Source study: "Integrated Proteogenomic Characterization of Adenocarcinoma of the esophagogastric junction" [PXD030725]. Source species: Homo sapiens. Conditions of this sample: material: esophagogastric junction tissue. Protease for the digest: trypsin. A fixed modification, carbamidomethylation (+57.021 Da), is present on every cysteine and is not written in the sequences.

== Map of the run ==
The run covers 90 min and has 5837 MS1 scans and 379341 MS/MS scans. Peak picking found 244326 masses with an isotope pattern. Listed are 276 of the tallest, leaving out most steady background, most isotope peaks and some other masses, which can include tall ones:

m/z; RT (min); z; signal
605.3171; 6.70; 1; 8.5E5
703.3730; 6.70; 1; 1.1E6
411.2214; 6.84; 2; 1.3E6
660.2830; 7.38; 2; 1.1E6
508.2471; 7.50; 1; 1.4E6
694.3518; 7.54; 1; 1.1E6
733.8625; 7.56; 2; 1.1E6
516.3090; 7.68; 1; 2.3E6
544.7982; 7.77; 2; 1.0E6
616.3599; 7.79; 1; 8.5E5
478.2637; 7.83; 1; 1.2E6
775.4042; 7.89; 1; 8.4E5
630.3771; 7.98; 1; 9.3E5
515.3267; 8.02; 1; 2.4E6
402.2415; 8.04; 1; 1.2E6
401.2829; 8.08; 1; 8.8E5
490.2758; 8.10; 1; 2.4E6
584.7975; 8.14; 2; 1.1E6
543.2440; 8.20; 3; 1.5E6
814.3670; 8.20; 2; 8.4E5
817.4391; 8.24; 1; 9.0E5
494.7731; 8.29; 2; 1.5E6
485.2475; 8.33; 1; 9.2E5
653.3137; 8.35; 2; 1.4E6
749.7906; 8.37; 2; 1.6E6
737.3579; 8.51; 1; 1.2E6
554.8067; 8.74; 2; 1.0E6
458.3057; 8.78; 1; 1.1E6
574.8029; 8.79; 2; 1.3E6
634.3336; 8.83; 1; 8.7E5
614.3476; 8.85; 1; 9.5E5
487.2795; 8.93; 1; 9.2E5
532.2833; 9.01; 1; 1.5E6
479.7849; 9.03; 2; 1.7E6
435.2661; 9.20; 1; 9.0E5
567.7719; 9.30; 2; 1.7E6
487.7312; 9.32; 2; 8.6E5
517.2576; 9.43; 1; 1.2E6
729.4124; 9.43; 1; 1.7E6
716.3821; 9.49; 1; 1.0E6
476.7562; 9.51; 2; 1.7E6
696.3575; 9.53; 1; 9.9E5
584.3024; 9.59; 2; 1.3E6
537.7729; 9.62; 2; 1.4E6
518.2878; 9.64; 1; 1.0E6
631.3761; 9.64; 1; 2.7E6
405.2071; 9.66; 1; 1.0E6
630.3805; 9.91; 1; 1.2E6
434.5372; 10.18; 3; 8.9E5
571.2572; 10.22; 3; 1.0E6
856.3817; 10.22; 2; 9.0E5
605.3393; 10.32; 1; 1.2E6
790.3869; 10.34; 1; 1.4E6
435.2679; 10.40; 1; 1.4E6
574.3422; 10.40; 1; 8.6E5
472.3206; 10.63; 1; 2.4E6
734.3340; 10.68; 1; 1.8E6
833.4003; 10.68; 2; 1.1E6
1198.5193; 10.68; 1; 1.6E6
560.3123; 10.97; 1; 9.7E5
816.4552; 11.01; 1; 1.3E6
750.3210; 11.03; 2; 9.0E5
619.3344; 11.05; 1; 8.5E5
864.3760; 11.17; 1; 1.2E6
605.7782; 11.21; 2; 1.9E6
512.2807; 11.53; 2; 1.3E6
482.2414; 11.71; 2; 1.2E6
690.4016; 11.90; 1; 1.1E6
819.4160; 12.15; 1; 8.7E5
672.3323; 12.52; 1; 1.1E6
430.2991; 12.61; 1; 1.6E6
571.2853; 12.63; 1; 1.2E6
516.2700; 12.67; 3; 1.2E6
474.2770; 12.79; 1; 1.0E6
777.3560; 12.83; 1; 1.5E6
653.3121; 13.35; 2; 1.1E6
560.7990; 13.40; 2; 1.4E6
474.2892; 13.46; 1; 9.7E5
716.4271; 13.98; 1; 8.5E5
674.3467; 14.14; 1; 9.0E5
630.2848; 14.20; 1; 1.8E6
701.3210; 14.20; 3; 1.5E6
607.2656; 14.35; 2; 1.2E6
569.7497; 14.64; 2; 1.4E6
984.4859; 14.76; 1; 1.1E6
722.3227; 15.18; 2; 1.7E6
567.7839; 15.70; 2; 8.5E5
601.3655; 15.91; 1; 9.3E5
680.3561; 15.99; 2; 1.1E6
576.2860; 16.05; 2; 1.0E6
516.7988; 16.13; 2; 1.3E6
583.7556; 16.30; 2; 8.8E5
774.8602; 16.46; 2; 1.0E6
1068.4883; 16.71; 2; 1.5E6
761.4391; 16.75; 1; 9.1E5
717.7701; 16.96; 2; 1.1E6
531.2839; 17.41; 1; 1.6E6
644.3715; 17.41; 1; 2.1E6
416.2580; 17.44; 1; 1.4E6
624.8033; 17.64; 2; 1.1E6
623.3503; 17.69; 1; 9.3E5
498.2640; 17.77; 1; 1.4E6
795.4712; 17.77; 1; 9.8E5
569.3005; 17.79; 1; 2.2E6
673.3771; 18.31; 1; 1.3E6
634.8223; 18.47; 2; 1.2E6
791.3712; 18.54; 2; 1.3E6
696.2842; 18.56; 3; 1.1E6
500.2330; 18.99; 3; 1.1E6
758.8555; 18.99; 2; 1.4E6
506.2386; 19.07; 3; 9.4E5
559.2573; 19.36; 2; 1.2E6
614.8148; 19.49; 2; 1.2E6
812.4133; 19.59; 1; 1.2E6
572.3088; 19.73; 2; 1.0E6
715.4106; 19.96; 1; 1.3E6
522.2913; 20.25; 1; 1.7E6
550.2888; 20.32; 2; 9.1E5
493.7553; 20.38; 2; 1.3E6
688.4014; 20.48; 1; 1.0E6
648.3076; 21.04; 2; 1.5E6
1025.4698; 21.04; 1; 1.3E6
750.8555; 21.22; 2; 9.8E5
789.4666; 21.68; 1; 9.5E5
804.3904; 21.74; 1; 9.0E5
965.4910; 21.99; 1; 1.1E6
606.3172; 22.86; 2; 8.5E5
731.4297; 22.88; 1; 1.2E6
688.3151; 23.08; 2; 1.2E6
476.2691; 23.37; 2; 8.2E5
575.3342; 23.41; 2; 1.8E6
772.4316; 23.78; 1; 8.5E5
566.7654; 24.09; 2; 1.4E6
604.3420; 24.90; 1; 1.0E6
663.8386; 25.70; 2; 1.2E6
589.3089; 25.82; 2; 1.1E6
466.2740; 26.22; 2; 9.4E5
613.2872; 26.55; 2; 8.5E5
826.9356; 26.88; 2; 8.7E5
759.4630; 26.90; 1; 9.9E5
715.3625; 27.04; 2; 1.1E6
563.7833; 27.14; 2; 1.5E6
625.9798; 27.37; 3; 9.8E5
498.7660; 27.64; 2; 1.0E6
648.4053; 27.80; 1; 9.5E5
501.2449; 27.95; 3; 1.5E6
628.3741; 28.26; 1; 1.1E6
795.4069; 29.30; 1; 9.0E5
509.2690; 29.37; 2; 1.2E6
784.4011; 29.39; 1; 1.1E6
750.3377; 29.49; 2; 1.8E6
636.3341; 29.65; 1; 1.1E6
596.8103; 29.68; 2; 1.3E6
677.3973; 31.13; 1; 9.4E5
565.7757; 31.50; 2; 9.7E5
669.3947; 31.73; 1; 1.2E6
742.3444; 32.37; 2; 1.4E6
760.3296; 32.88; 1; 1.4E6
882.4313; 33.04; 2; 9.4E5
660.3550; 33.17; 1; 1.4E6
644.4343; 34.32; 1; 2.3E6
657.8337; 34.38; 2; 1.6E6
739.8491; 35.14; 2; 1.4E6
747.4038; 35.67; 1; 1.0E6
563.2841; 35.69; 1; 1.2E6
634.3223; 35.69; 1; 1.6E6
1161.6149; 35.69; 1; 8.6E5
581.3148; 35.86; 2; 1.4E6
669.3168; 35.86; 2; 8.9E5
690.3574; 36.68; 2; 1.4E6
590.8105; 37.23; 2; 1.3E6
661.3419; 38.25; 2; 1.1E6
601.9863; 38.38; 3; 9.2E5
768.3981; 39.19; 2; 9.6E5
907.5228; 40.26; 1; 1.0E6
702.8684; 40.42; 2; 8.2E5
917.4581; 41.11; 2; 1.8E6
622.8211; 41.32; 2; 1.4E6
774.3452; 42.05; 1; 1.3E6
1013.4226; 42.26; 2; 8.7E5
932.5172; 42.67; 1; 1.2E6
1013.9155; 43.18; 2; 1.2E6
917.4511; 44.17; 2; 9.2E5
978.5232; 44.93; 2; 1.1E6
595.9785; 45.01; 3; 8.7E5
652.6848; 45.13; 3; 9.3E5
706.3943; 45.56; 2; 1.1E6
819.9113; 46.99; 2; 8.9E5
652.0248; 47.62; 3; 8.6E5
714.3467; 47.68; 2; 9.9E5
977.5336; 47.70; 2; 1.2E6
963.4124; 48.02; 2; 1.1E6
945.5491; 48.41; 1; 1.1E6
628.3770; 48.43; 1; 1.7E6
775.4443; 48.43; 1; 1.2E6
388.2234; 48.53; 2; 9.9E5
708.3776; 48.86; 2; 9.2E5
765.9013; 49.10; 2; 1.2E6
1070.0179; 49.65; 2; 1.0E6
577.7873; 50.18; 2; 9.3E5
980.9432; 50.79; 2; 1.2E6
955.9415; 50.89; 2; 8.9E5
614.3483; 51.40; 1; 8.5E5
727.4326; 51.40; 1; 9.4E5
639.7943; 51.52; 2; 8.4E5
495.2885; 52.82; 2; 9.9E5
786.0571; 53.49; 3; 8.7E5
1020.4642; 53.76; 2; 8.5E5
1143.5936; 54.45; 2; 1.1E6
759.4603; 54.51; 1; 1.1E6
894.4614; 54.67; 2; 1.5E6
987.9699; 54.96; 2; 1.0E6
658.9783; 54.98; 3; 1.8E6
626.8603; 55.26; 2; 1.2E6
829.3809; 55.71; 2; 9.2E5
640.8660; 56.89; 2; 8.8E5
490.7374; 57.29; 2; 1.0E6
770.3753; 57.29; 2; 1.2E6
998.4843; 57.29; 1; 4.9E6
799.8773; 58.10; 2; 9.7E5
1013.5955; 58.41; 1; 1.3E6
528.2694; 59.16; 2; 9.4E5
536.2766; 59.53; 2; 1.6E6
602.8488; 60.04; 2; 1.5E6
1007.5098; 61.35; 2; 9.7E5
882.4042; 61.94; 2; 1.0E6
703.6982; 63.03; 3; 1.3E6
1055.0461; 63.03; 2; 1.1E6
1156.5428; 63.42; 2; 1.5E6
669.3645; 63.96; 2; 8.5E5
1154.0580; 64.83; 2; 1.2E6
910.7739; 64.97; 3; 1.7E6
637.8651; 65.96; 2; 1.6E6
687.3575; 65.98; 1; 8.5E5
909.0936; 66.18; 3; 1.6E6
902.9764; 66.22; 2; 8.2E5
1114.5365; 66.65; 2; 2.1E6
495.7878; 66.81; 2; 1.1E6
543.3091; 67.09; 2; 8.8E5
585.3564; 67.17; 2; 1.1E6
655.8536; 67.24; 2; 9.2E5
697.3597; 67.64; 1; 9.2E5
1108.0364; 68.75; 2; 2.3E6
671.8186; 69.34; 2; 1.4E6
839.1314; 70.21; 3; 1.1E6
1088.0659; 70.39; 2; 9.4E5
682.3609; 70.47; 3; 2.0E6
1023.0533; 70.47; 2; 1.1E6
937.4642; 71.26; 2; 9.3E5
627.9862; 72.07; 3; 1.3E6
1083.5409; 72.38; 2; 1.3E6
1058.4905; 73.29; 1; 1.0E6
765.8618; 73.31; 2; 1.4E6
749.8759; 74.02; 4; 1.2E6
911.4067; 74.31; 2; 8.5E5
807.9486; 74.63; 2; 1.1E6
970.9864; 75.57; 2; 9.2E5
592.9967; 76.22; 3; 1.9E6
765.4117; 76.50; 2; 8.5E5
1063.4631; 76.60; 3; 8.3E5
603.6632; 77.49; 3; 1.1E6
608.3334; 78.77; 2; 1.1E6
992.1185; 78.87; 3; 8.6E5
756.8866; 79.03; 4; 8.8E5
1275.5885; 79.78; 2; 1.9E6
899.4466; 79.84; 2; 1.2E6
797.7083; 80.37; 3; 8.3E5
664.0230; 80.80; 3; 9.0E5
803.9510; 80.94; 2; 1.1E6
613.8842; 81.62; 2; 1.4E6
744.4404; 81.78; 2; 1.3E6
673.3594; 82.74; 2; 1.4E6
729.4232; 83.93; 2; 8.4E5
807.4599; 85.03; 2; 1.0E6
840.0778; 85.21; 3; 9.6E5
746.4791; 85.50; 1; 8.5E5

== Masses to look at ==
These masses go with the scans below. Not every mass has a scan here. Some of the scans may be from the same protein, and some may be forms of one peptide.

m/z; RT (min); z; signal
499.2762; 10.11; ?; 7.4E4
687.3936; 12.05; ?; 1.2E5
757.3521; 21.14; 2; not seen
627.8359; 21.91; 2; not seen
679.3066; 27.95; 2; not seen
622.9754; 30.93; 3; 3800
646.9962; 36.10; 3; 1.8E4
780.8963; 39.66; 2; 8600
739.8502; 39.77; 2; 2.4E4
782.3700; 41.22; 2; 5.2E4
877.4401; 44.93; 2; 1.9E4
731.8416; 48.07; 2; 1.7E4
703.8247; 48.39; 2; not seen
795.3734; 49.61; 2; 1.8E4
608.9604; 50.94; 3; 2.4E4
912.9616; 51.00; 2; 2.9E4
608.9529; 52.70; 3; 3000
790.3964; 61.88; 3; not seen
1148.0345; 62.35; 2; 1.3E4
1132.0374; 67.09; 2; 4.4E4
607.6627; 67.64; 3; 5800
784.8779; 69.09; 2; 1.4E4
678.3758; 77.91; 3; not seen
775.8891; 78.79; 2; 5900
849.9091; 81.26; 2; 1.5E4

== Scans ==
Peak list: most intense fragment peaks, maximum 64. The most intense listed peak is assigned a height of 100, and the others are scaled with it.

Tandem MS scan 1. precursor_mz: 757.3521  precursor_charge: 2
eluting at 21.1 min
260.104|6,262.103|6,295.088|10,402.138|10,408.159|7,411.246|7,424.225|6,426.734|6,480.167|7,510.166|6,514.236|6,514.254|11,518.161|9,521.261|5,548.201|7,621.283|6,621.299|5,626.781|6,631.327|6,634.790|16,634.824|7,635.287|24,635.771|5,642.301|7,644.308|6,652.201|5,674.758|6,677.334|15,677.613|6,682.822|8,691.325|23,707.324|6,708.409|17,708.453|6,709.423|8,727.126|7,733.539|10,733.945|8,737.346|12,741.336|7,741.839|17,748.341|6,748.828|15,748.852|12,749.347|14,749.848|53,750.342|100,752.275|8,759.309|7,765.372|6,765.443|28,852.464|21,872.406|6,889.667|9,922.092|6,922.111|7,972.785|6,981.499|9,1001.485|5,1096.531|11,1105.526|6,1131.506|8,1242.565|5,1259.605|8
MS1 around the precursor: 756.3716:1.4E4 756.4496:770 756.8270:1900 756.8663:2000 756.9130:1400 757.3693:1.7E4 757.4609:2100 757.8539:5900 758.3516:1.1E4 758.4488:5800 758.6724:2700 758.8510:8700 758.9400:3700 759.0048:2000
Assignments: y(4) = 514.236, y(5) +Q = 642.301, b(7) = 872.406, b(9) +QM = 1131.506, b(10)++ +H = 634.790, b(11)++ +L = 691.325, y(10)-H2O++ = 626.781, b(11)-NH3++ = 682.822, precursor-H2O++ = 748.341, precursor-NH3++ = 748.852, b(10)++ isotope = 635.287, precursor-NH3++ isotope = 749.347
Best candidate: RSELEEQQMHLN
Chance of being right: 0.75
Other candidates: none

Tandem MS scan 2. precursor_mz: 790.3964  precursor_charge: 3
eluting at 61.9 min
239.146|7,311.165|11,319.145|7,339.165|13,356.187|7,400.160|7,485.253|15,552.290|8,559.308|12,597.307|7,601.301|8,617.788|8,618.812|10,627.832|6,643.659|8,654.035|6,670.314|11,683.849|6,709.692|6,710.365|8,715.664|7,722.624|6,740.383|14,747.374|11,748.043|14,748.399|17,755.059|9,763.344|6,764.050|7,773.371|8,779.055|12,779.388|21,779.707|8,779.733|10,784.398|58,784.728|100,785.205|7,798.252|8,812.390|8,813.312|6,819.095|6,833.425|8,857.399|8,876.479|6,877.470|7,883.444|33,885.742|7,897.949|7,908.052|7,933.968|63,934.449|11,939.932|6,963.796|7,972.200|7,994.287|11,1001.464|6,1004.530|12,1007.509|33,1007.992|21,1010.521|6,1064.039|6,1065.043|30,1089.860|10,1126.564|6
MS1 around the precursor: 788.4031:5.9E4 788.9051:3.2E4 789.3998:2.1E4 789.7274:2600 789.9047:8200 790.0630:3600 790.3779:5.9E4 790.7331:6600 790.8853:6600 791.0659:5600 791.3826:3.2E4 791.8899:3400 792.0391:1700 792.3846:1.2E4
Assignments: y(6) = 748.399, y(7) +Q = 876.479, y(8) +Q = 1004.530, y(9)++ +L = 559.308, y(10)++ +H = 627.832, y(14)++ = 883.444, y(15)++ +T = 933.968, y(16)++ +F = 1007.509, y(17)++ +L = 1064.039, b(3) +QNL = 356.187, b(12)++ = 747.374, b(3)-NH3 = 339.165, b(4)-H2O = 485.253, b(10)-H2O++ = 617.788, precursor-H2O+++ = 784.398, precursor-NH3+++ = 784.728
Best candidate: QNLFTTWSHHLQQANIQFR
Chance of being right: 0.99
Other candidates: none

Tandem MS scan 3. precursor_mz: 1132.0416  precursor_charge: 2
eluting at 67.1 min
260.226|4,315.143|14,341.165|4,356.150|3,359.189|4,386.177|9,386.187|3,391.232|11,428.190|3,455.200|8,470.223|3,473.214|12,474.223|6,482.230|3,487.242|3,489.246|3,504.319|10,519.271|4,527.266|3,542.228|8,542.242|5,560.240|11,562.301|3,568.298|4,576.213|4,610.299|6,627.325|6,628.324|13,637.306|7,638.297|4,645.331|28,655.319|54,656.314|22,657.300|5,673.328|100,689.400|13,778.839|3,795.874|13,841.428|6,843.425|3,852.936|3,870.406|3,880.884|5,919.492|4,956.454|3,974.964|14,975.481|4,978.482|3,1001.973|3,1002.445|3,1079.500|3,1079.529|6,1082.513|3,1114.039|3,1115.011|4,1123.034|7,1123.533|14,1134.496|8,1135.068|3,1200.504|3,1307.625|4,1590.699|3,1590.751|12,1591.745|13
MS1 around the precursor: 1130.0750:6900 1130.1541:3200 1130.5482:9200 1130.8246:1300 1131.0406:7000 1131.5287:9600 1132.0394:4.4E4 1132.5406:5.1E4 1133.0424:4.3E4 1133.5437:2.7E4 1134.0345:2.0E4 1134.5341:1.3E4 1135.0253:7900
Assignments: y(3) +MLK = 391.232, y(4) +I = 504.319, y(6) +NA = 689.400, y(8) +TE = 919.492, y(9) +C = 1079.529, y(11) +DL = 1307.625, y(14) +PAD = 1590.751, y(14)++ = 795.874, y(18)++ = 974.964, b(2) +WQ = 315.143, b(3) +A = 386.187, b(4) +S = 473.214, b(5) +S = 560.240, b(6) +L = 673.328, b(8) +PA = 841.428, b(9) +D = 956.454, y(15)-H2O++ = 843.425, b(4)-H2O = 455.200, b(5)-H2O = 542.242, b(6)-H2O = 655.319, b(6)-NH3 = 656.314, a(6) = 645.331, precursor-H2O++ = 1123.034, precursor-NH3++ = 1123.533, ASSL internal = 359.189, y(14) isotope = 1591.745
Best candidate: WQASSLPADDLCTENAIMLK
Chance of being right: 0.99
Other candidates: none

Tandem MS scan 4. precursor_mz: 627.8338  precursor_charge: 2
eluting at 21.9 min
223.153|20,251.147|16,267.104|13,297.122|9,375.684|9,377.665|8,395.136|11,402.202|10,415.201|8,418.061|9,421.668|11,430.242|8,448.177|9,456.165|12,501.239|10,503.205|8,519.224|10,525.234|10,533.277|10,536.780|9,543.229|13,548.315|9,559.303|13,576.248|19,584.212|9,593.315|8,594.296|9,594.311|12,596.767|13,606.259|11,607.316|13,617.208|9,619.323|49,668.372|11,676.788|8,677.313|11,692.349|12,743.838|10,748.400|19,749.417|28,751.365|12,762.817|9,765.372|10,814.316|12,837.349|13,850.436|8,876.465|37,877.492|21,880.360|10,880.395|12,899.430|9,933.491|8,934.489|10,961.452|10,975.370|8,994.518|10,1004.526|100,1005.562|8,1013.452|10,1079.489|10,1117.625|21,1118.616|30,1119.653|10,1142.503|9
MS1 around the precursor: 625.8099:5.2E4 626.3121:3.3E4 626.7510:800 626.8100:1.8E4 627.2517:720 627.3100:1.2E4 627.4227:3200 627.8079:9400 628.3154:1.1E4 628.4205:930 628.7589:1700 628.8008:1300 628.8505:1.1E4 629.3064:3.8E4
Relative to scan 2, this peptide measures about 1114.51 Da lighter. Shared peaks include scan 2's y(6), y(7), y(8) and y(9)++.
Assignments: y(6) = 748.400, y(7) +Q = 876.465, y(8) +Q = 1004.526, y(9) +L = 1117.625, y(9)++ = 559.303, b(2) +HL = 251.147, b(6) = 692.349, b(8) +IQ = 933.491, a(2) = 223.153, precursor-NH3++ = 619.323
Best candidate: HLQQANIQFR
Chance of being right: 0.99
Other candidates: none

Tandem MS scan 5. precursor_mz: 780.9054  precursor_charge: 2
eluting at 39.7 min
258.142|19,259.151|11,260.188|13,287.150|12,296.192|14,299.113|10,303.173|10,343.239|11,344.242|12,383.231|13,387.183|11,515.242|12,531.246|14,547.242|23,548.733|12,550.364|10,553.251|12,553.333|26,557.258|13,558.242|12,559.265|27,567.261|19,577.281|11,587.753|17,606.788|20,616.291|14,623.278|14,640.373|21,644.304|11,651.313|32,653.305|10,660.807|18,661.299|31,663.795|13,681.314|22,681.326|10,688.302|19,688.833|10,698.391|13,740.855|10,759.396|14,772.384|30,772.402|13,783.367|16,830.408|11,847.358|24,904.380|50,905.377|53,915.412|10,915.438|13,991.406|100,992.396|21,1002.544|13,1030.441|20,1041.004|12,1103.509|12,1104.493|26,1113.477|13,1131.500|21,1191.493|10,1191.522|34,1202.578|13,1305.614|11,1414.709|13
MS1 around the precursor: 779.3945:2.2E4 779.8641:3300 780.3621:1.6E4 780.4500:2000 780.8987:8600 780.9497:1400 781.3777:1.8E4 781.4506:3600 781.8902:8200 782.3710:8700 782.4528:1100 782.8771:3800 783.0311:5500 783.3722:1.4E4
Assignments: y(9) = 1002.544, b(4) = 559.265, b(5) +E = 688.302, b(7) +NI = 915.438, b(8) +D = 1030.441, b(9) +T = 1131.500, b(11)++ +VA = 651.313, b(12) +L = 1414.709, b(9)-H2O = 1113.477, b(9)-H2O++ = 557.258, b(10)-H2O++ = 606.788, a(9) = 1103.509, precursor-NH3++ = 772.384
Best candidate: RWTDENIDTVALK
Chance of being right: 0.99
Other candidates: none
Probable co-eluting peptide: SLGLSLSGGDQEDAGR (2+), giving y(8) = 847.358, y(9) = 904.380, y(10) = 991.406, y(11) = 1104.493, y(12) = 1191.522

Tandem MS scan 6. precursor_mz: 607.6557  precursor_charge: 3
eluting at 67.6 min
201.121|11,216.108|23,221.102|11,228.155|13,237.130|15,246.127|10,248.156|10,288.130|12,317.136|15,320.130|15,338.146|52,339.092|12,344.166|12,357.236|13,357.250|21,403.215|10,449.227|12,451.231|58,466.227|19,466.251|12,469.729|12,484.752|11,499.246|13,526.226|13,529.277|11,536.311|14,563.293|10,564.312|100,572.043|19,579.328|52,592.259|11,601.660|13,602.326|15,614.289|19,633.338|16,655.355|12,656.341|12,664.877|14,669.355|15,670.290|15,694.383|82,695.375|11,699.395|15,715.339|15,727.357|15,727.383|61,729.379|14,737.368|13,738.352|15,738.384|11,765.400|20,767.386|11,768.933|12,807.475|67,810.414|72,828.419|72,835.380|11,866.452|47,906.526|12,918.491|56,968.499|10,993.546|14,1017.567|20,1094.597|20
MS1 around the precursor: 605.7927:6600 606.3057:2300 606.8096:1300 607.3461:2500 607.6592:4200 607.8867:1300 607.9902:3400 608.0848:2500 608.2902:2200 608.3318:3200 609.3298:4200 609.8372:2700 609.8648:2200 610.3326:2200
Assignments: y(3) +KPL = 357.250, y(6) +AEH = 694.383, y(7) +L = 807.475, y(8) +W = 993.546, y(9) +T = 1094.597, b(3) +HEA = 338.146, b(4) +L = 451.231, b(5) +L = 564.312, b(6) +Y = 727.383, b(7) +T = 828.419, y(13)-H2O++ = 768.933, b(3)-H2O = 320.130, b(7)-H2O = 810.414, precursor-H2O+++ = 601.660
Best candidate: HEALLYTWLAEHKPL
Chance of being right: 0.99
Other candidates: none

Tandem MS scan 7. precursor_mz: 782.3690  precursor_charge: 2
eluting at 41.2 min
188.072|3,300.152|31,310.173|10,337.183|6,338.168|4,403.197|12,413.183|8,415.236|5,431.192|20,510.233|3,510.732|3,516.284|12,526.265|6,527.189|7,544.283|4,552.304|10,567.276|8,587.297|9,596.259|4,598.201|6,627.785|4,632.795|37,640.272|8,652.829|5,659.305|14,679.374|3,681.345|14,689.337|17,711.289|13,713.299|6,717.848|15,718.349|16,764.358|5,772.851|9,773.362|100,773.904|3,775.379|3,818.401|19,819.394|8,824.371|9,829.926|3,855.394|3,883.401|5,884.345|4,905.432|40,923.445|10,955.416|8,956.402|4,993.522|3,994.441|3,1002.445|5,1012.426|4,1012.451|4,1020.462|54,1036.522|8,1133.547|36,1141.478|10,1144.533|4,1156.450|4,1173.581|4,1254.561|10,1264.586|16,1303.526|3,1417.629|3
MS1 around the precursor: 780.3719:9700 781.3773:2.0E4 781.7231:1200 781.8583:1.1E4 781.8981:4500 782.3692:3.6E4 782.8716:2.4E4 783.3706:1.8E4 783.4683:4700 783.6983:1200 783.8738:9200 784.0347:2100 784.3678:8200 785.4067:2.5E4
Assignments: y(2) +YK = 310.173, y(4) +EL = 552.304, y(5) +E = 681.345, y(6) +H = 818.401, y(7) +S = 905.432, y(8) +D = 1020.462, y(8)++ = 510.732, y(9) +L = 1133.547, y(9)++ = 567.276, y(10) +M = 1264.586, y(10)++ = 632.795, y(11)++ +L = 689.337, y(12)++ +G = 717.848, b(3) +EGL = 300.152, b(4) +M = 431.192, b(5) +L = 544.283, b(6) +D = 659.305, b(8) +SH = 883.401, b(9) +E = 1012.451, b(10) +E = 1141.478, b(11) +L = 1254.561, b(11)++ = 627.785, b(12) +Y = 1417.629, y(8)-H2O = 1002.445, b(4)-H2O = 413.183, b(5)-H2O = 526.265, b(9)-H2O = 994.441, a(4) = 403.197, a(5) = 516.284, a(8) = 855.394, precursor-H2O++ = 773.362, GLML internal = 415.236, y(12)++ isotope = 718.349
Best candidate: EGLMLDSHEELYK
Chance of being right: 0.99
Other candidates: none
Probable co-eluting peptide: EEMHLEDSANFIK (2+), giving b(4) = 527.189, b(5) = 640.272, y(6) = 679.374, b(7) = 884.345, y(8) = 923.445, y(9) = 1036.522, b(10) = 1156.450, y(10) = 1173.581, b(11) = 1303.526

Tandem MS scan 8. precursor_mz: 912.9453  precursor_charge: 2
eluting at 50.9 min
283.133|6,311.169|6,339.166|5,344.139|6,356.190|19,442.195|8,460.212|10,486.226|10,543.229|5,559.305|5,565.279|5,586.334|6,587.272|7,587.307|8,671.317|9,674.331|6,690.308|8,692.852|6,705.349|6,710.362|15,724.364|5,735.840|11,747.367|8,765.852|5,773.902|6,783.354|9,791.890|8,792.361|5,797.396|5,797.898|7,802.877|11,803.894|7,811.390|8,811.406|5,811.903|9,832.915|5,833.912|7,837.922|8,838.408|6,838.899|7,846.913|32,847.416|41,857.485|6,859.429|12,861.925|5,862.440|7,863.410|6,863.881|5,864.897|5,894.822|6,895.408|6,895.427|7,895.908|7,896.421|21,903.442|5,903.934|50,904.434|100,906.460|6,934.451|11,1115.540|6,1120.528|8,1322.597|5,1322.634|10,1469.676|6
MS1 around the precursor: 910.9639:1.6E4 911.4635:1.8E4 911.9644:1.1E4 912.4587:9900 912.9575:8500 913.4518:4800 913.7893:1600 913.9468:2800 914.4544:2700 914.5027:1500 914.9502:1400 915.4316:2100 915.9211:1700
Compared with scan 2, this peptide measures about 544.29 Da lighter. Recurring here: scan 2's b(3) and b(12)++. Shifted by that mass, divided by the ion's charge: that scan's y(17)++ to 791.890 (y(13)++ here).
Assignments: y(4) = 460.212, y(6) +HL = 710.362, y(7) +H = 847.416, y(8) +S = 934.451, y(9) +W = 1120.528, y(11) +TT = 1322.634, y(12) +F = 1469.676, y(13)++ +L = 791.890, b(3) +QNL = 356.190, b(6) +FTT = 705.349, b(9) +WSH = 1115.540, b(12)++ +HLQ = 747.367, b(13)++ +Q = 811.390, b(14)++ +A = 846.913, b(3)-NH3 = 339.166, b(4)-NH3 = 486.226, b(5)-NH3 = 587.272, b(11)-H2O++ = 674.331, b(13)-NH3++ = 802.877, b(14)-H2O++ = 837.922, b(14)-NH3++ = 838.408, precursor-H2O++ = 903.934, precursor-NH3++ = 904.434
Best candidate: QNLFTTWSHHLQQAN
Chance of being right: 0.99
Other candidates: none

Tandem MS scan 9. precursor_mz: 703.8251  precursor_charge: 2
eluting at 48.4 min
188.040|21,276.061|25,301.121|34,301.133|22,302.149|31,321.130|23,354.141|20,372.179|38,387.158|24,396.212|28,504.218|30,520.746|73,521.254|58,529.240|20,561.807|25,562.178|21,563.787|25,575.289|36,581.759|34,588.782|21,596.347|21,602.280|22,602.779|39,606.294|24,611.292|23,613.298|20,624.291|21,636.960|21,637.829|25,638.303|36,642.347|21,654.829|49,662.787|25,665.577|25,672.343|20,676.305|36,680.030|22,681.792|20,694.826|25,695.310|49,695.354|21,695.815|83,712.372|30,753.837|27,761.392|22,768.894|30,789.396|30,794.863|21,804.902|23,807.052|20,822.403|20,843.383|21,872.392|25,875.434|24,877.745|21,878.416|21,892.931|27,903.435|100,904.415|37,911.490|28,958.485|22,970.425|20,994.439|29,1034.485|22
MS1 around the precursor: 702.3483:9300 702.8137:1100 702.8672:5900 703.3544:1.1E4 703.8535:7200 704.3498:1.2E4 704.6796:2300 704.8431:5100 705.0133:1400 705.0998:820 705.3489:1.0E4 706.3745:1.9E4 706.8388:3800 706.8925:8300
Assignments: y(4) = 504.218, y(7) +FIN = 878.416, b(2) +HY = 301.133, b(4) +LD = 529.240, b(5) +F = 676.305, b(6) +I = 789.396, b(7) +N = 903.435, b(8)++ +H = 520.746, b(9)++ +Y = 602.280, y(5)-NH3++ = 301.121, a(6) = 761.392, a(7) = 875.434, precursor-H2O++ = 694.826, precursor-NH3++ = 695.310
Best candidate: HYLDFINHYAN
Chance of being right: 0.99
Other candidates: none

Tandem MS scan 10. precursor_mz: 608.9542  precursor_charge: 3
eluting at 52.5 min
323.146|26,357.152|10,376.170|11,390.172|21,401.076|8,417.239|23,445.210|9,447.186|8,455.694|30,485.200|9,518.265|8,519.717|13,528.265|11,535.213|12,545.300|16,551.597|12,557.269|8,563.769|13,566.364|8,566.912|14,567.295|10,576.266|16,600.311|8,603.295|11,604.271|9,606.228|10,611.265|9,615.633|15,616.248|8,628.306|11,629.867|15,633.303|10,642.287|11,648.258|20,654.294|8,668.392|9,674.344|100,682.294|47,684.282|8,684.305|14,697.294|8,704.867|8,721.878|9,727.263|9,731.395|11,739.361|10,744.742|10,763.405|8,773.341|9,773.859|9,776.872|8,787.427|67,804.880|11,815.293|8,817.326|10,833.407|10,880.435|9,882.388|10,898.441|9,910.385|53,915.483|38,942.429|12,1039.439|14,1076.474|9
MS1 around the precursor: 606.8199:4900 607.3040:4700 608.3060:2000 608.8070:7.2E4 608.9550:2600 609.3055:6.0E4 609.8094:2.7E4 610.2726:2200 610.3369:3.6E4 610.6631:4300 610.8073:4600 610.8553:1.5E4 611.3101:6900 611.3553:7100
Assignments: y(3) +LER = 417.239, y(4) +Q = 545.300, y(5) +E = 674.344, y(6) +I = 787.427, y(7) +Q = 915.483, b(3) +ANH = 323.146, b(5) +PD = 535.213, b(6) +F = 682.294, b(7)++ +P = 390.172, b(8) +M = 910.385, b(8)++ = 455.694, b(9)++ +Q = 519.717, b(10)++ +I = 576.266, y(4)-NH3 = 528.265, y(9)-NH3++ = 563.769, b(8)-NH3++ = 447.186, a(6) = 654.294, a(8) = 882.388
Best candidate: ANHPDFPMQIEQLER
Chance of being right: 0.99
Other candidates: none

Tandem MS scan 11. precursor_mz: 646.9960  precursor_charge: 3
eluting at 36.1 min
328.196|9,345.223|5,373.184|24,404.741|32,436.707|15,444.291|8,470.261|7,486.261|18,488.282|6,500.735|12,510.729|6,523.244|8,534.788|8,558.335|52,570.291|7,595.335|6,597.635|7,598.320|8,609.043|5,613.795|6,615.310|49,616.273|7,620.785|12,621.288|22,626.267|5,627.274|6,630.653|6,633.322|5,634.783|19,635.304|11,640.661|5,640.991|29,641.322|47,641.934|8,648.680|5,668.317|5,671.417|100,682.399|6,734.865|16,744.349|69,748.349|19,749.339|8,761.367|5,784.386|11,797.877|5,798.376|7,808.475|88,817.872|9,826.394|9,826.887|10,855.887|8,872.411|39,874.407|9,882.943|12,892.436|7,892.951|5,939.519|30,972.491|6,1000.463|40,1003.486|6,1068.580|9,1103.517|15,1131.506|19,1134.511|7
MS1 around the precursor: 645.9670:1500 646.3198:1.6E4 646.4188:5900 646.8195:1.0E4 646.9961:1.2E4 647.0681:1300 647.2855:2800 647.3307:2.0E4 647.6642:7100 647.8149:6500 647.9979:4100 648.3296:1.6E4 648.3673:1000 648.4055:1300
Assignments: y(3) +GLR = 345.223, y(4) +V = 444.291, y(5) +N = 558.335, y(6) +L = 671.417, y(7) +H = 808.475, y(7)++ = 404.741, y(8) +M = 939.519, y(8)++ = 470.261, y(10)++ +QQ = 598.320, b(3) +RSE = 373.184, b(4) +L = 486.261, b(5) +E = 615.310, b(6) +E = 744.349, b(7) +Q = 872.411, b(7)++ = 436.707, b(8) +Q = 1000.463, b(8)++ = 500.735, b(9) +M = 1131.506, b(10)++ +H = 634.783, b(12)++ +LN = 748.349, b(13)++ +V = 797.877, b(14)++ +G = 826.394, b(15)++ +L = 882.943, y(3)-NH3 = 328.196, b(10)-NH3++ = 626.267, b(14)-NH3++ = 817.872, a(9) = 1103.517, precursor-H2O+++ = 640.991, precursor-NH3+++ = 641.322, b(13)++ isotope = 798.376
Best candidate: RSELEEQQMHLNVGLR
Chance of being right: 0.99
Other candidates: none

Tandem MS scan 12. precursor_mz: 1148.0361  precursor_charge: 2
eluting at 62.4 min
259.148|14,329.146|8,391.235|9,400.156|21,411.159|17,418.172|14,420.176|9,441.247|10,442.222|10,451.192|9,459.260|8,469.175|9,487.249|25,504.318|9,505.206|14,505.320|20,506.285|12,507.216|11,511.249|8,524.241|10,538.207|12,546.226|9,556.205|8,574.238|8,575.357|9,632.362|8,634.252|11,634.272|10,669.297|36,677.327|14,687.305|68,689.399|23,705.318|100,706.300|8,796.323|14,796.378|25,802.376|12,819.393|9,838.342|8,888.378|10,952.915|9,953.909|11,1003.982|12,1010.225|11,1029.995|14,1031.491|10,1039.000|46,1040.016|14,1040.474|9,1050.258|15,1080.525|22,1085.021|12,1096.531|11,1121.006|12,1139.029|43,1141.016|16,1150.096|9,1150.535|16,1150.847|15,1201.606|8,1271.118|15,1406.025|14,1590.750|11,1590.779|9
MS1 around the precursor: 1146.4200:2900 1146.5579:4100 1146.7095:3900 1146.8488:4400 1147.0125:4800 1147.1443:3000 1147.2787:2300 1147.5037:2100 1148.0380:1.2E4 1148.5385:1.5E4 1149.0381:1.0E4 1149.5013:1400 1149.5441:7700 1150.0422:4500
Assignments: y(3) +MLK = 391.235, y(4) +I = 504.318, y(5) +A = 575.357, y(6) +N = 689.399, y(14) = 1590.750, y(19)++ = 1039.000, b(3) +W(diox)QA = 418.172, b(4) +S = 505.206, b(6) +SL = 705.318, b(7) +P = 802.376, y(19)-H2O++ = 1029.995, b(3)-H2O = 400.156, b(6)-H2O = 687.305, a(6) = 677.327, precursor-H2O++ = 1139.029
Best candidate: W(diox)QASSLPADDLCTENAIMLK
Chance of being right: 0.40
Other candidates: none

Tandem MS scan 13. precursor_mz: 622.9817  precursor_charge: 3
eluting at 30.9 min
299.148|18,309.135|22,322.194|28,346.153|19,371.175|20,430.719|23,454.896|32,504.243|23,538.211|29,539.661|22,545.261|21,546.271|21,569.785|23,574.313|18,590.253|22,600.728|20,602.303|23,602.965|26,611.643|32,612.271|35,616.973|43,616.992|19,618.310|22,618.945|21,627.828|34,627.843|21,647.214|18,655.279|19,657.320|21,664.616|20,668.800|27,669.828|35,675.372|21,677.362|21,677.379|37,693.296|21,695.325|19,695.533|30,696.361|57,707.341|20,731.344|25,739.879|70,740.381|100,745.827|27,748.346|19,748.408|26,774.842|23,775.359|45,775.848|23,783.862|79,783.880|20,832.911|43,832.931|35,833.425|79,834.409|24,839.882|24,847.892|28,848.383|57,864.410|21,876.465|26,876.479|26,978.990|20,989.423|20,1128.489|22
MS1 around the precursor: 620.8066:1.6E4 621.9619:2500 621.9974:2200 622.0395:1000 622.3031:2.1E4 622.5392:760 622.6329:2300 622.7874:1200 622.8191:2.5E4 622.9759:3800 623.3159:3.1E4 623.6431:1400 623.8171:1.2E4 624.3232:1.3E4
Relative to scan 2, the neutral mass is about 502.24 Da lighter. Shared peaks include scan 2's y(6), y(7) and y(10)++.
Assignments: y(2) +FR = 322.194, y(5) +NIQ = 677.379, y(6) +A = 748.408, y(7) +Q = 876.465, y(10)++ +HLQ = 627.843, y(11)++ +H = 696.361, y(12)++ +S = 739.879, y(13)++ +W = 832.931, b(3)-H2O = 371.175, precursor-H2O+++ = 616.973, y(12)++ isotope = 740.381
Best candidate: TTWSHHLQQANIQFR
Chance of being right: 0.99
Other candidates: none

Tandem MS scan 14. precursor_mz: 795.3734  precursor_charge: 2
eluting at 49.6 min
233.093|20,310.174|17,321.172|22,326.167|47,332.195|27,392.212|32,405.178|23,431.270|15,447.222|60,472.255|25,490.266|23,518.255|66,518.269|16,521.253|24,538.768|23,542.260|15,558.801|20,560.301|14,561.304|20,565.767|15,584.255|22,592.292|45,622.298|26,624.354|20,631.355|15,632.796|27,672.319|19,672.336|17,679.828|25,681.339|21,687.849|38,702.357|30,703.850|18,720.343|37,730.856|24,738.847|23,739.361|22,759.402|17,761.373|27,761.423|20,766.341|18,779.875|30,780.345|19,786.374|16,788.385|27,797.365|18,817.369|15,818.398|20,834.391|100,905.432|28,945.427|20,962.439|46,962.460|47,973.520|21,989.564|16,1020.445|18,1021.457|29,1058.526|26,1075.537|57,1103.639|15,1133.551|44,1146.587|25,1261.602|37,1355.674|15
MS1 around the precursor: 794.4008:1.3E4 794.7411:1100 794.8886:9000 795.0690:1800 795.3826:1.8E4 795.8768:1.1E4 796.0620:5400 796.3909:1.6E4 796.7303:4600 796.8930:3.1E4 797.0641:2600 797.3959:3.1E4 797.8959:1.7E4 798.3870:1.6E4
Assignments: none made
Best candidate: unidentified

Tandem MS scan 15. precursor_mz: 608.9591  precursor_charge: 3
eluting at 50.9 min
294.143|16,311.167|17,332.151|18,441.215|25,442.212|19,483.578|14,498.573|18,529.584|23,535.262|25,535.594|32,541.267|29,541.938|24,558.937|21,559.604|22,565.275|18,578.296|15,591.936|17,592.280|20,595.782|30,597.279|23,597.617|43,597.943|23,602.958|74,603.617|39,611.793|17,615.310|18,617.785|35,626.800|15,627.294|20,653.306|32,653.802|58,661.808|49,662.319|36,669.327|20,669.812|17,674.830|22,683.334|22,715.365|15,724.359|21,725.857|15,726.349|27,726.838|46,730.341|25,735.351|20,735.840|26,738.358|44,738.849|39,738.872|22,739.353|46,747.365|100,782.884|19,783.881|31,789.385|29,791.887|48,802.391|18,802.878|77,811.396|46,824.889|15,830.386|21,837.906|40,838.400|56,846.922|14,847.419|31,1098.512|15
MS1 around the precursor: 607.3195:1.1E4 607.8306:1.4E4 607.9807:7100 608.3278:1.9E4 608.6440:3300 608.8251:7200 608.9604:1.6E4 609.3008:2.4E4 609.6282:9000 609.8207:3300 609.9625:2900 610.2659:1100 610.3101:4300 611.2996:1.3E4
Same neutral mass as scan 8, at another charge and at about the same time. The peaks in common include scan 8's b(12)++, b(13)++, b(14)++, y(7) and y(13)++.
Assignments: y(3) +QAN = 332.151, y(7) = 847.419, y(11)++ = 661.808, y(12)++ +F = 735.351, y(13)++ +L = 791.887, b(10)++ = 626.800, b(11)++ +L = 683.334, b(12)++ +Q = 747.365, b(13)++ +Q = 811.396, b(14)++ +A = 846.922, y(7)-NH3 = 830.386, y(11)-NH3++ = 653.306, y(12)-H2O++ = 726.349, y(12)-NH3++ = 726.838, y(13)-H2O++ = 782.884, b(9)-NH3 = 1098.512, b(10)-H2O++ = 617.785, b(11)-NH3++ = 674.830, b(12)-H2O++ = 738.358, b(12)-NH3++ = 738.849, b(13)-H2O++ = 802.391, b(13)-NH3++ = 802.878, b(14)-H2O++ = 837.906, b(14)-NH3++ = 838.400, precursor-H2O+++ = 602.958, b(12)-NH3++ isotope = 739.353
Best candidate: QNLFTTWSHHLQQAN
Chance of being right: 0.99
Other candidates: none

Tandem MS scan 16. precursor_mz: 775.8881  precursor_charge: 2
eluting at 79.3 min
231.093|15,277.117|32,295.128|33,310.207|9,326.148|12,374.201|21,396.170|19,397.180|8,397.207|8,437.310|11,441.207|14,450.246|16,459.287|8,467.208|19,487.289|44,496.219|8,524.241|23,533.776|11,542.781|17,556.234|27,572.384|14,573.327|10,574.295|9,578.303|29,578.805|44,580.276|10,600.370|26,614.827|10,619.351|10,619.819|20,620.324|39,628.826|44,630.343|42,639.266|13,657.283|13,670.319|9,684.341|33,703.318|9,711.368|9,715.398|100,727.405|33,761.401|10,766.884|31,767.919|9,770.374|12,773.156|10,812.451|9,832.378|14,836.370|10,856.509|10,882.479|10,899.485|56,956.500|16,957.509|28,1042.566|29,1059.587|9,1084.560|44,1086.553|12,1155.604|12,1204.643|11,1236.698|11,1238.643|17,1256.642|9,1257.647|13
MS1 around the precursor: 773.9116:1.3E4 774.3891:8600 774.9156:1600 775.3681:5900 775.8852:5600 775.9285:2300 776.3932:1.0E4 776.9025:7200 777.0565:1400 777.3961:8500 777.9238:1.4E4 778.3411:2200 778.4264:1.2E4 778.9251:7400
Assignments: y(2) +EF = 295.128, y(3) +T = 396.170, y(4) +A = 467.208, y(8) = 836.370, b(3) +YPL = 374.201, b(4) +I = 487.289, b(5) +I = 600.370, b(6) +D = 715.398, b(7) +P = 812.451, b(8) +S = 899.485, b(9) +G = 956.500, b(10) +Q = 1084.560, b(11) +A = 1155.604, b(12) +T = 1256.642, y(2)-H2O = 277.117, b(12)-H2O = 1238.643, precursor-H2O++ = 766.884, PLII internal = 437.310, PSGQA internal = 441.207, b(12) isotope = 1257.647
Best candidate: YPLIIDPSGQATEF
Chance of being right: 0.95
Other candidates: none

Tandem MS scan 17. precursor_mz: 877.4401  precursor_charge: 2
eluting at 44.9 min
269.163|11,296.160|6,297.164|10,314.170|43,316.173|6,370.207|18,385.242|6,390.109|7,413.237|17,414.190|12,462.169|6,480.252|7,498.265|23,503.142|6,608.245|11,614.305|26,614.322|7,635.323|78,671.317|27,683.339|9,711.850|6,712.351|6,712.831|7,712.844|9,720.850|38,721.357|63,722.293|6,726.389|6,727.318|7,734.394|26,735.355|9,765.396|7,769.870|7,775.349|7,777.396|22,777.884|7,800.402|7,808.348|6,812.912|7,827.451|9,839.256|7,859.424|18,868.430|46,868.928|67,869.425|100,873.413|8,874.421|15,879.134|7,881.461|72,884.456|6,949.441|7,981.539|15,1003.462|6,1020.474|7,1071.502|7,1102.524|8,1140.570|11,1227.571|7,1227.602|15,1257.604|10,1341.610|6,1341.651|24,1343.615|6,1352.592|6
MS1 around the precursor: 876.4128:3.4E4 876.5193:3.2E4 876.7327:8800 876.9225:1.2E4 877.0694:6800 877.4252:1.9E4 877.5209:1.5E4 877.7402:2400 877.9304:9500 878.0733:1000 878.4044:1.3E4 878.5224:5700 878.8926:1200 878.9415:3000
Assignments: y(2) +LH = 269.163, y(3) +T = 370.207, y(4) +Q = 498.265, y(5) +H = 635.323, y(6) +V = 734.394, y(7) +F = 881.461, y(9) +CV = 1140.570, y(10) +S = 1227.602, y(10)++ = 614.305, y(11) +N = 1341.651, y(11)++ = 671.317, y(12)++ +V = 720.850, y(13)++ +I = 777.396, y(14)++ +A = 812.912, b(3) +EAI = 314.170, b(4) +V = 413.237, b(6) +NS = 614.322, b(8) +CV = 873.413, b(9) +F = 1020.474, y(4)-H2O = 480.252, y(12)-H2O++ = 711.850, y(12)-NH3++ = 712.351, b(3)-H2O = 296.160, b(9)-NH3 = 1003.462, b(10)-NH3 = 1102.524, a(4) = 385.242, precursor-H2O++ = 868.430, precursor-NH3++ = 868.928, y(12)++ isotope = 721.357, precursor-NH3++ isotope = 869.425
Best candidate: EAIVNSCVFVHQTLH
Chance of being right: 0.99
Other candidates: none

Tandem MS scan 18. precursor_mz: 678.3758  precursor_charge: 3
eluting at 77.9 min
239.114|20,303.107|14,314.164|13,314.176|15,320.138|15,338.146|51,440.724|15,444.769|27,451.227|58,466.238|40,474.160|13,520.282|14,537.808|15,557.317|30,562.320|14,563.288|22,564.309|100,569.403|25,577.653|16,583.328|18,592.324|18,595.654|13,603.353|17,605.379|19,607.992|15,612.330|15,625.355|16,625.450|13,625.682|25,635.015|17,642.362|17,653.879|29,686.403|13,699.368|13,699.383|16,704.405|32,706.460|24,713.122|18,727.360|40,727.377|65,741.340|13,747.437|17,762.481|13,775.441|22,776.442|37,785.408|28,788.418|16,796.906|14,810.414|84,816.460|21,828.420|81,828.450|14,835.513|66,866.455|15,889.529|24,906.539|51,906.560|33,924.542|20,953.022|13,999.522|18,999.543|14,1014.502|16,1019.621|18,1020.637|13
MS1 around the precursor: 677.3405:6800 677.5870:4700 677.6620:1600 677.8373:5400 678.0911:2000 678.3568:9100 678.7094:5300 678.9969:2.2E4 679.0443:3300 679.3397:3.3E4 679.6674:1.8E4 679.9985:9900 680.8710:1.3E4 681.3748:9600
Against scan 6, this peptide measures about 212.16 Da heavier. Shared peaks include scan 6's b(3), b(4), b(5), b(6) and b(7). Shifted by that mass: scan 6's y(3) to 569.403 (y(5) here), y(6) to 906.539 (y(8) here), y(7) to 1019.621 (y(9) here).
Assignments: y(5) = 569.403, y(6) +H = 706.460, y(7) +E = 835.513, y(8) +A = 906.539, y(9) +L = 1019.621, y(10)++ +W = 603.353, y(11)++ +T = 653.879, b(3) +HEA = 338.146, b(4) +L = 451.227, b(5) +L = 564.309, b(6) +Y = 727.377, b(7) +T = 828.420, b(8) +W = 1014.502, b(13)++ = 796.906, y(8)-NH3 = 889.529, y(8)-H2O++ = 444.769, b(3)-H2O = 320.138, b(7)-H2O = 810.414, a(2) = 239.114, a(6) = 699.383, AEHK internal = 466.238
Best candidate: HEALLYTWLAEHKPLVL
Chance of being right: 0.99
Other candidates: none

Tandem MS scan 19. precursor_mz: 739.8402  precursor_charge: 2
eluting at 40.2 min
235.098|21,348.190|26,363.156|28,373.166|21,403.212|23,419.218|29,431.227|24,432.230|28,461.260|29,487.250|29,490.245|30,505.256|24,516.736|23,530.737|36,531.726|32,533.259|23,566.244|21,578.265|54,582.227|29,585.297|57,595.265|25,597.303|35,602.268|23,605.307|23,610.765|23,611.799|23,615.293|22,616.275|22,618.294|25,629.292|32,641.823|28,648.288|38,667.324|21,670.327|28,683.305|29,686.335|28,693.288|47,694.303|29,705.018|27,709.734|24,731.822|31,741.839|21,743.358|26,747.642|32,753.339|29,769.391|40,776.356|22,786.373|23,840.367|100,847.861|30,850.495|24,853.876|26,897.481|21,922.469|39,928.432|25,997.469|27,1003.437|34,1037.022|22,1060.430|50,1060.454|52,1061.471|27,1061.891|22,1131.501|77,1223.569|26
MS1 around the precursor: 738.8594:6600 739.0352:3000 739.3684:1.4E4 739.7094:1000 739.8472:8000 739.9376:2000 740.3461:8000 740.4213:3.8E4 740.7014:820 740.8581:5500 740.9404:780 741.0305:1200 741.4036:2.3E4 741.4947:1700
Assignments: y(4) = 578.265, y(5) +D = 693.288, y(6) +F = 840.367, y(7) +Y = 1003.437, y(8) +G = 1060.454, y(8)++ = 530.737, y(9) +A = 1131.501, y(9)++ = 566.244, y(11)++ +AY = 683.305, b(3) +IAY = 348.190, b(7) = 786.373
Best candidate: IAYAGYFDQQM(ox)R
Chance of being right: 0.99
Other candidates: none

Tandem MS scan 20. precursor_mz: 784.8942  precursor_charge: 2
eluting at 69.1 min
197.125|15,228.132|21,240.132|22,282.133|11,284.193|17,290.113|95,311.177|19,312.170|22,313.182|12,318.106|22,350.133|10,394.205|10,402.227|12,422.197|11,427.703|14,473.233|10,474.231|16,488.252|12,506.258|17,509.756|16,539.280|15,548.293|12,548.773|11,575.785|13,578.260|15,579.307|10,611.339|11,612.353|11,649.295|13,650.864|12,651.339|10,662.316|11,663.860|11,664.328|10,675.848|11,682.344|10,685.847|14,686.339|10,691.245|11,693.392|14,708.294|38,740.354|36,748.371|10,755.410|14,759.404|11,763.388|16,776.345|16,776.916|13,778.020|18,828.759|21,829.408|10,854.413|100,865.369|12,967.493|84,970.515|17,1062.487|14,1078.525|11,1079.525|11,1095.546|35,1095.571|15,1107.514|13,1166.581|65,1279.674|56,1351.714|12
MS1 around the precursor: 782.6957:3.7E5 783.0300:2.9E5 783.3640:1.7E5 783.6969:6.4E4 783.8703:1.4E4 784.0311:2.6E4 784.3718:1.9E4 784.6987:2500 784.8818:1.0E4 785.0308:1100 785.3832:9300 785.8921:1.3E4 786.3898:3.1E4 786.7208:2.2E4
Assignments: y(4) = 506.258, y(6) +YA = 740.354, y(7) +N = 854.413, y(7)++ = 427.703, y(8) +L = 967.493, y(9) +Q = 1095.546, y(10) +A = 1166.581, y(11) +I = 1279.674, y(12)++ +A = 675.848, b(2) +W(diox)A = 290.113, b(4) +IA = 474.231, b(7) +QLN = 829.408, y(4)-H2O = 488.252, y(9)-NH3 = 1078.525, y(9)-H2O++ = 539.280, LN internal = 228.132, YAD internal = 350.133, y(9)-NH3 isotope = 1079.525
Best candidate: W(diox)AIAQLNYADMLK
Chance of being right: 0.90
Other candidates: none

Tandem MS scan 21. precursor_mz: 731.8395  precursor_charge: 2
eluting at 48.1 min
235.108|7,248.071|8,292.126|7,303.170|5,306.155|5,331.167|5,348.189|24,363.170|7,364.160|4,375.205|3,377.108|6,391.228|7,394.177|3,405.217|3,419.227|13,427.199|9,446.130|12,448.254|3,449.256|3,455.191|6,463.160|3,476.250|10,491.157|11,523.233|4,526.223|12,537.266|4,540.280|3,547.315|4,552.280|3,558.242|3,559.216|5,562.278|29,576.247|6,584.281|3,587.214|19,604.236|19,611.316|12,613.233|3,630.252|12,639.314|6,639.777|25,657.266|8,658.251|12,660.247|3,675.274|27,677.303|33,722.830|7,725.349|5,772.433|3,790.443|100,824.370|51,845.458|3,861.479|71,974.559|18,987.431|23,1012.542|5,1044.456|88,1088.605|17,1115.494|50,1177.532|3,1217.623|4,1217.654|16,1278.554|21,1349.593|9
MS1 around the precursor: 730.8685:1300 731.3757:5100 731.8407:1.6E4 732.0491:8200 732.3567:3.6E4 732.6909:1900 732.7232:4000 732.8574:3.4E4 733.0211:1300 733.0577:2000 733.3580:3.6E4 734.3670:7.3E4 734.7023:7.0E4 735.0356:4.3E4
Against scan 19, the neutral mass is about 16.00 Da lighter. The peaks in common include scan 19's b(3). Shifted by that mass: scan 19's y(5) to 677.303, y(6) to 824.370, y(7) to 987.431, y(8) to 1044.456, y(9) to 1115.494.
Assignments: y(2) +MR = 306.155, y(4) +QQ = 562.278, y(5) +D = 677.303, y(6) +F = 824.370, y(7) +Y = 987.431, y(8) +G = 1044.456, y(9) +A = 1115.494, y(9)++ = 558.242, y(10) +Y = 1278.554, y(10)++ = 639.777, y(11) +A = 1349.593, b(3) +IAY = 348.189, b(4) +A = 419.227, b(5) +G = 476.250, b(6) +Y = 639.314, a(5) = 448.254, a(6) = 611.316, precursor-H2O++ = 722.830, AY internal = 235.108, YAGY internal = 455.191
Best candidate: IAYAGYFDQQMR
Chance of being right: 0.99
Other candidates: none

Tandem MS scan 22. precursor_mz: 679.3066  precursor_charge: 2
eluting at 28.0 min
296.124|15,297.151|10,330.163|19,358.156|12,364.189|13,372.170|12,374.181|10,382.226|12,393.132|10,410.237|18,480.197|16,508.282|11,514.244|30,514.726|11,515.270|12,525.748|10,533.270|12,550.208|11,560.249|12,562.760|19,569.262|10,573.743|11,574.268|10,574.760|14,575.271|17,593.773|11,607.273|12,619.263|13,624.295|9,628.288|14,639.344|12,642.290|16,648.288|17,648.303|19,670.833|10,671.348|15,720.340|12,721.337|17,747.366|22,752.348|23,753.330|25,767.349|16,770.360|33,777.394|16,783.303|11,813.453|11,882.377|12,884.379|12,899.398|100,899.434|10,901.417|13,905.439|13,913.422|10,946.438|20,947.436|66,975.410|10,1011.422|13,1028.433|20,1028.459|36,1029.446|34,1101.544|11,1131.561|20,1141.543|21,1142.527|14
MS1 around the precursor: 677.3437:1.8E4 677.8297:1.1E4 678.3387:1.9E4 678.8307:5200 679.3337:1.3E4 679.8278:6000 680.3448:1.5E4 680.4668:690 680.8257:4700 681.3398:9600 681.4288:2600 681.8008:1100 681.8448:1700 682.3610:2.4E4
Assignments: y(4) = 514.244, y(5) +Q = 642.290, y(6) +Q = 770.360, y(7) +E = 899.398, y(8) +E = 1028.459, y(8)++ = 514.726, y(9) +L = 1141.543, b(3) +SEL = 330.163, b(8) = 975.410, y(6)-NH3 = 753.330, y(7)-NH3 = 882.377, y(8)-NH3 = 1011.422, y(9)-NH3++ = 562.760
Best candidate: SELEEQQMHLN
Chance of being right: 0.99
Other candidates: none

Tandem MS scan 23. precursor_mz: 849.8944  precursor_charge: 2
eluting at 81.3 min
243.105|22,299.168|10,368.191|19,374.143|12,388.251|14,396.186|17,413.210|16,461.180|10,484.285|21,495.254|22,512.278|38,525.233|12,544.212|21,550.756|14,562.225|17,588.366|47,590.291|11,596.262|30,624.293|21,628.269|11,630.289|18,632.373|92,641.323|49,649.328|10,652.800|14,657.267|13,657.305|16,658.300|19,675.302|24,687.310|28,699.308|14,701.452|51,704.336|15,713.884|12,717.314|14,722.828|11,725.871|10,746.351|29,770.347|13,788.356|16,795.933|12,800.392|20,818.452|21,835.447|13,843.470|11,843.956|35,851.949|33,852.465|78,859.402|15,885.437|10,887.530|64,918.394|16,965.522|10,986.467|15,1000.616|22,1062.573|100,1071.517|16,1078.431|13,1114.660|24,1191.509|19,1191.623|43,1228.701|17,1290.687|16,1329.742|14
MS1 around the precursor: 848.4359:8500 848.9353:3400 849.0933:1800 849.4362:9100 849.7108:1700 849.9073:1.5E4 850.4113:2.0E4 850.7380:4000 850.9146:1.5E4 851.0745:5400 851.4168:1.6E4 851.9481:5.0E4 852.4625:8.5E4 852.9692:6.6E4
Assignments: b(2) +NQ = 243.105, b(3) +M = 374.143, b(4) +S = 461.180, b(5) +T = 562.225, b(6) +I = 675.302, b(7) +A = 746.351, b(9) +GD = 918.394, b(10) +C = 1078.431, b(11) +L = 1191.509, b(5)-H2O = 544.212, b(6)-H2O = 657.305
Best candidate: NQMSTIAGDCLLSAAF
Chance of being right: 0.90
Other candidates: none

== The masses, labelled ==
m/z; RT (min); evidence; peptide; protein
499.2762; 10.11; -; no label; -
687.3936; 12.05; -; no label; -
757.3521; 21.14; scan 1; RSELEEQQMHLN (uncertain); DYNC1H1, if the peptide is right
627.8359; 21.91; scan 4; HLQQANIQFR; DYNC1H1
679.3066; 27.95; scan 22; SELEEQQMHLN; DYNC1H1
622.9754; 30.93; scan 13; TTWSHHLQQANIQFR; DYNC1H1
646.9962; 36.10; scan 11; RSELEEQQMHLNVGLR; DYNC1H1
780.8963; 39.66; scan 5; RWTDENIDTVALK; DYNC1H1
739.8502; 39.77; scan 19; IAYAGYFDQQM(ox)R; DYNC1H1
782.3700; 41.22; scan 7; EGLMLDSHEELYK; DYNC1H1
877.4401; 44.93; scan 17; EAIVNSCVFVHQTLH; DYNC1H1
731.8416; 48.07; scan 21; IAYAGYFDQQMR; DYNC1H1
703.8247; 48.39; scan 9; HYLDFINHYAN; DYNC1H1
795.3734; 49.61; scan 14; no label; -
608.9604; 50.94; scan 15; QNLFTTWSHHLQQAN; DYNC1H1
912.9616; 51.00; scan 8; QNLFTTWSHHLQQAN; DYNC1H1
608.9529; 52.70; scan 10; ANHPDFPMQIEQLER; DYNC1H1
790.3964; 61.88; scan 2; QNLFTTWSHHLQQANIQFR; DYNC1H1
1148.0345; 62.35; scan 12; W(diox)QASSLPADDLCTENAIMLK (only a guess); DYNC1H1, if the peptide is right
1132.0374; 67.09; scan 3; WQASSLPADDLCTENAIMLK; DYNC1H1
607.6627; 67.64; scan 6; HEALLYTWLAEHKPL; DYNC1H1
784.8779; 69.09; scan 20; W(diox)AIAQLNYADMLK; DYNC1H1
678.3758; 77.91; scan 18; HEALLYTWLAEHKPLVL; DYNC1H1
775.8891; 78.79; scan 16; YPLIIDPSGQATEF; DYNC1H1
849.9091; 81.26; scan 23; NQMSTIAGDCLLSAAF; DYNC1H1

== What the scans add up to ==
- Scans 2, 3, 4, 5, 6, 7, 8, 9, 10, 11, 13, 15, 16, 17, 18, 19, 20, 21, 22 and 23: 18 peptides of Cytoplasmic dynein 1 heavy chain 1 (DYNC1H1, Q14204). These scans cover residues 2474-2488, 2577-2593, 2844-2856, 3040-3052, 3141-3155, 3175-3185, 3191-3206, 3395-3407, 3498-3544, 3562-3581 and 3586-3599 of its 4646 residues. Scans 1 and 12 may belong here too.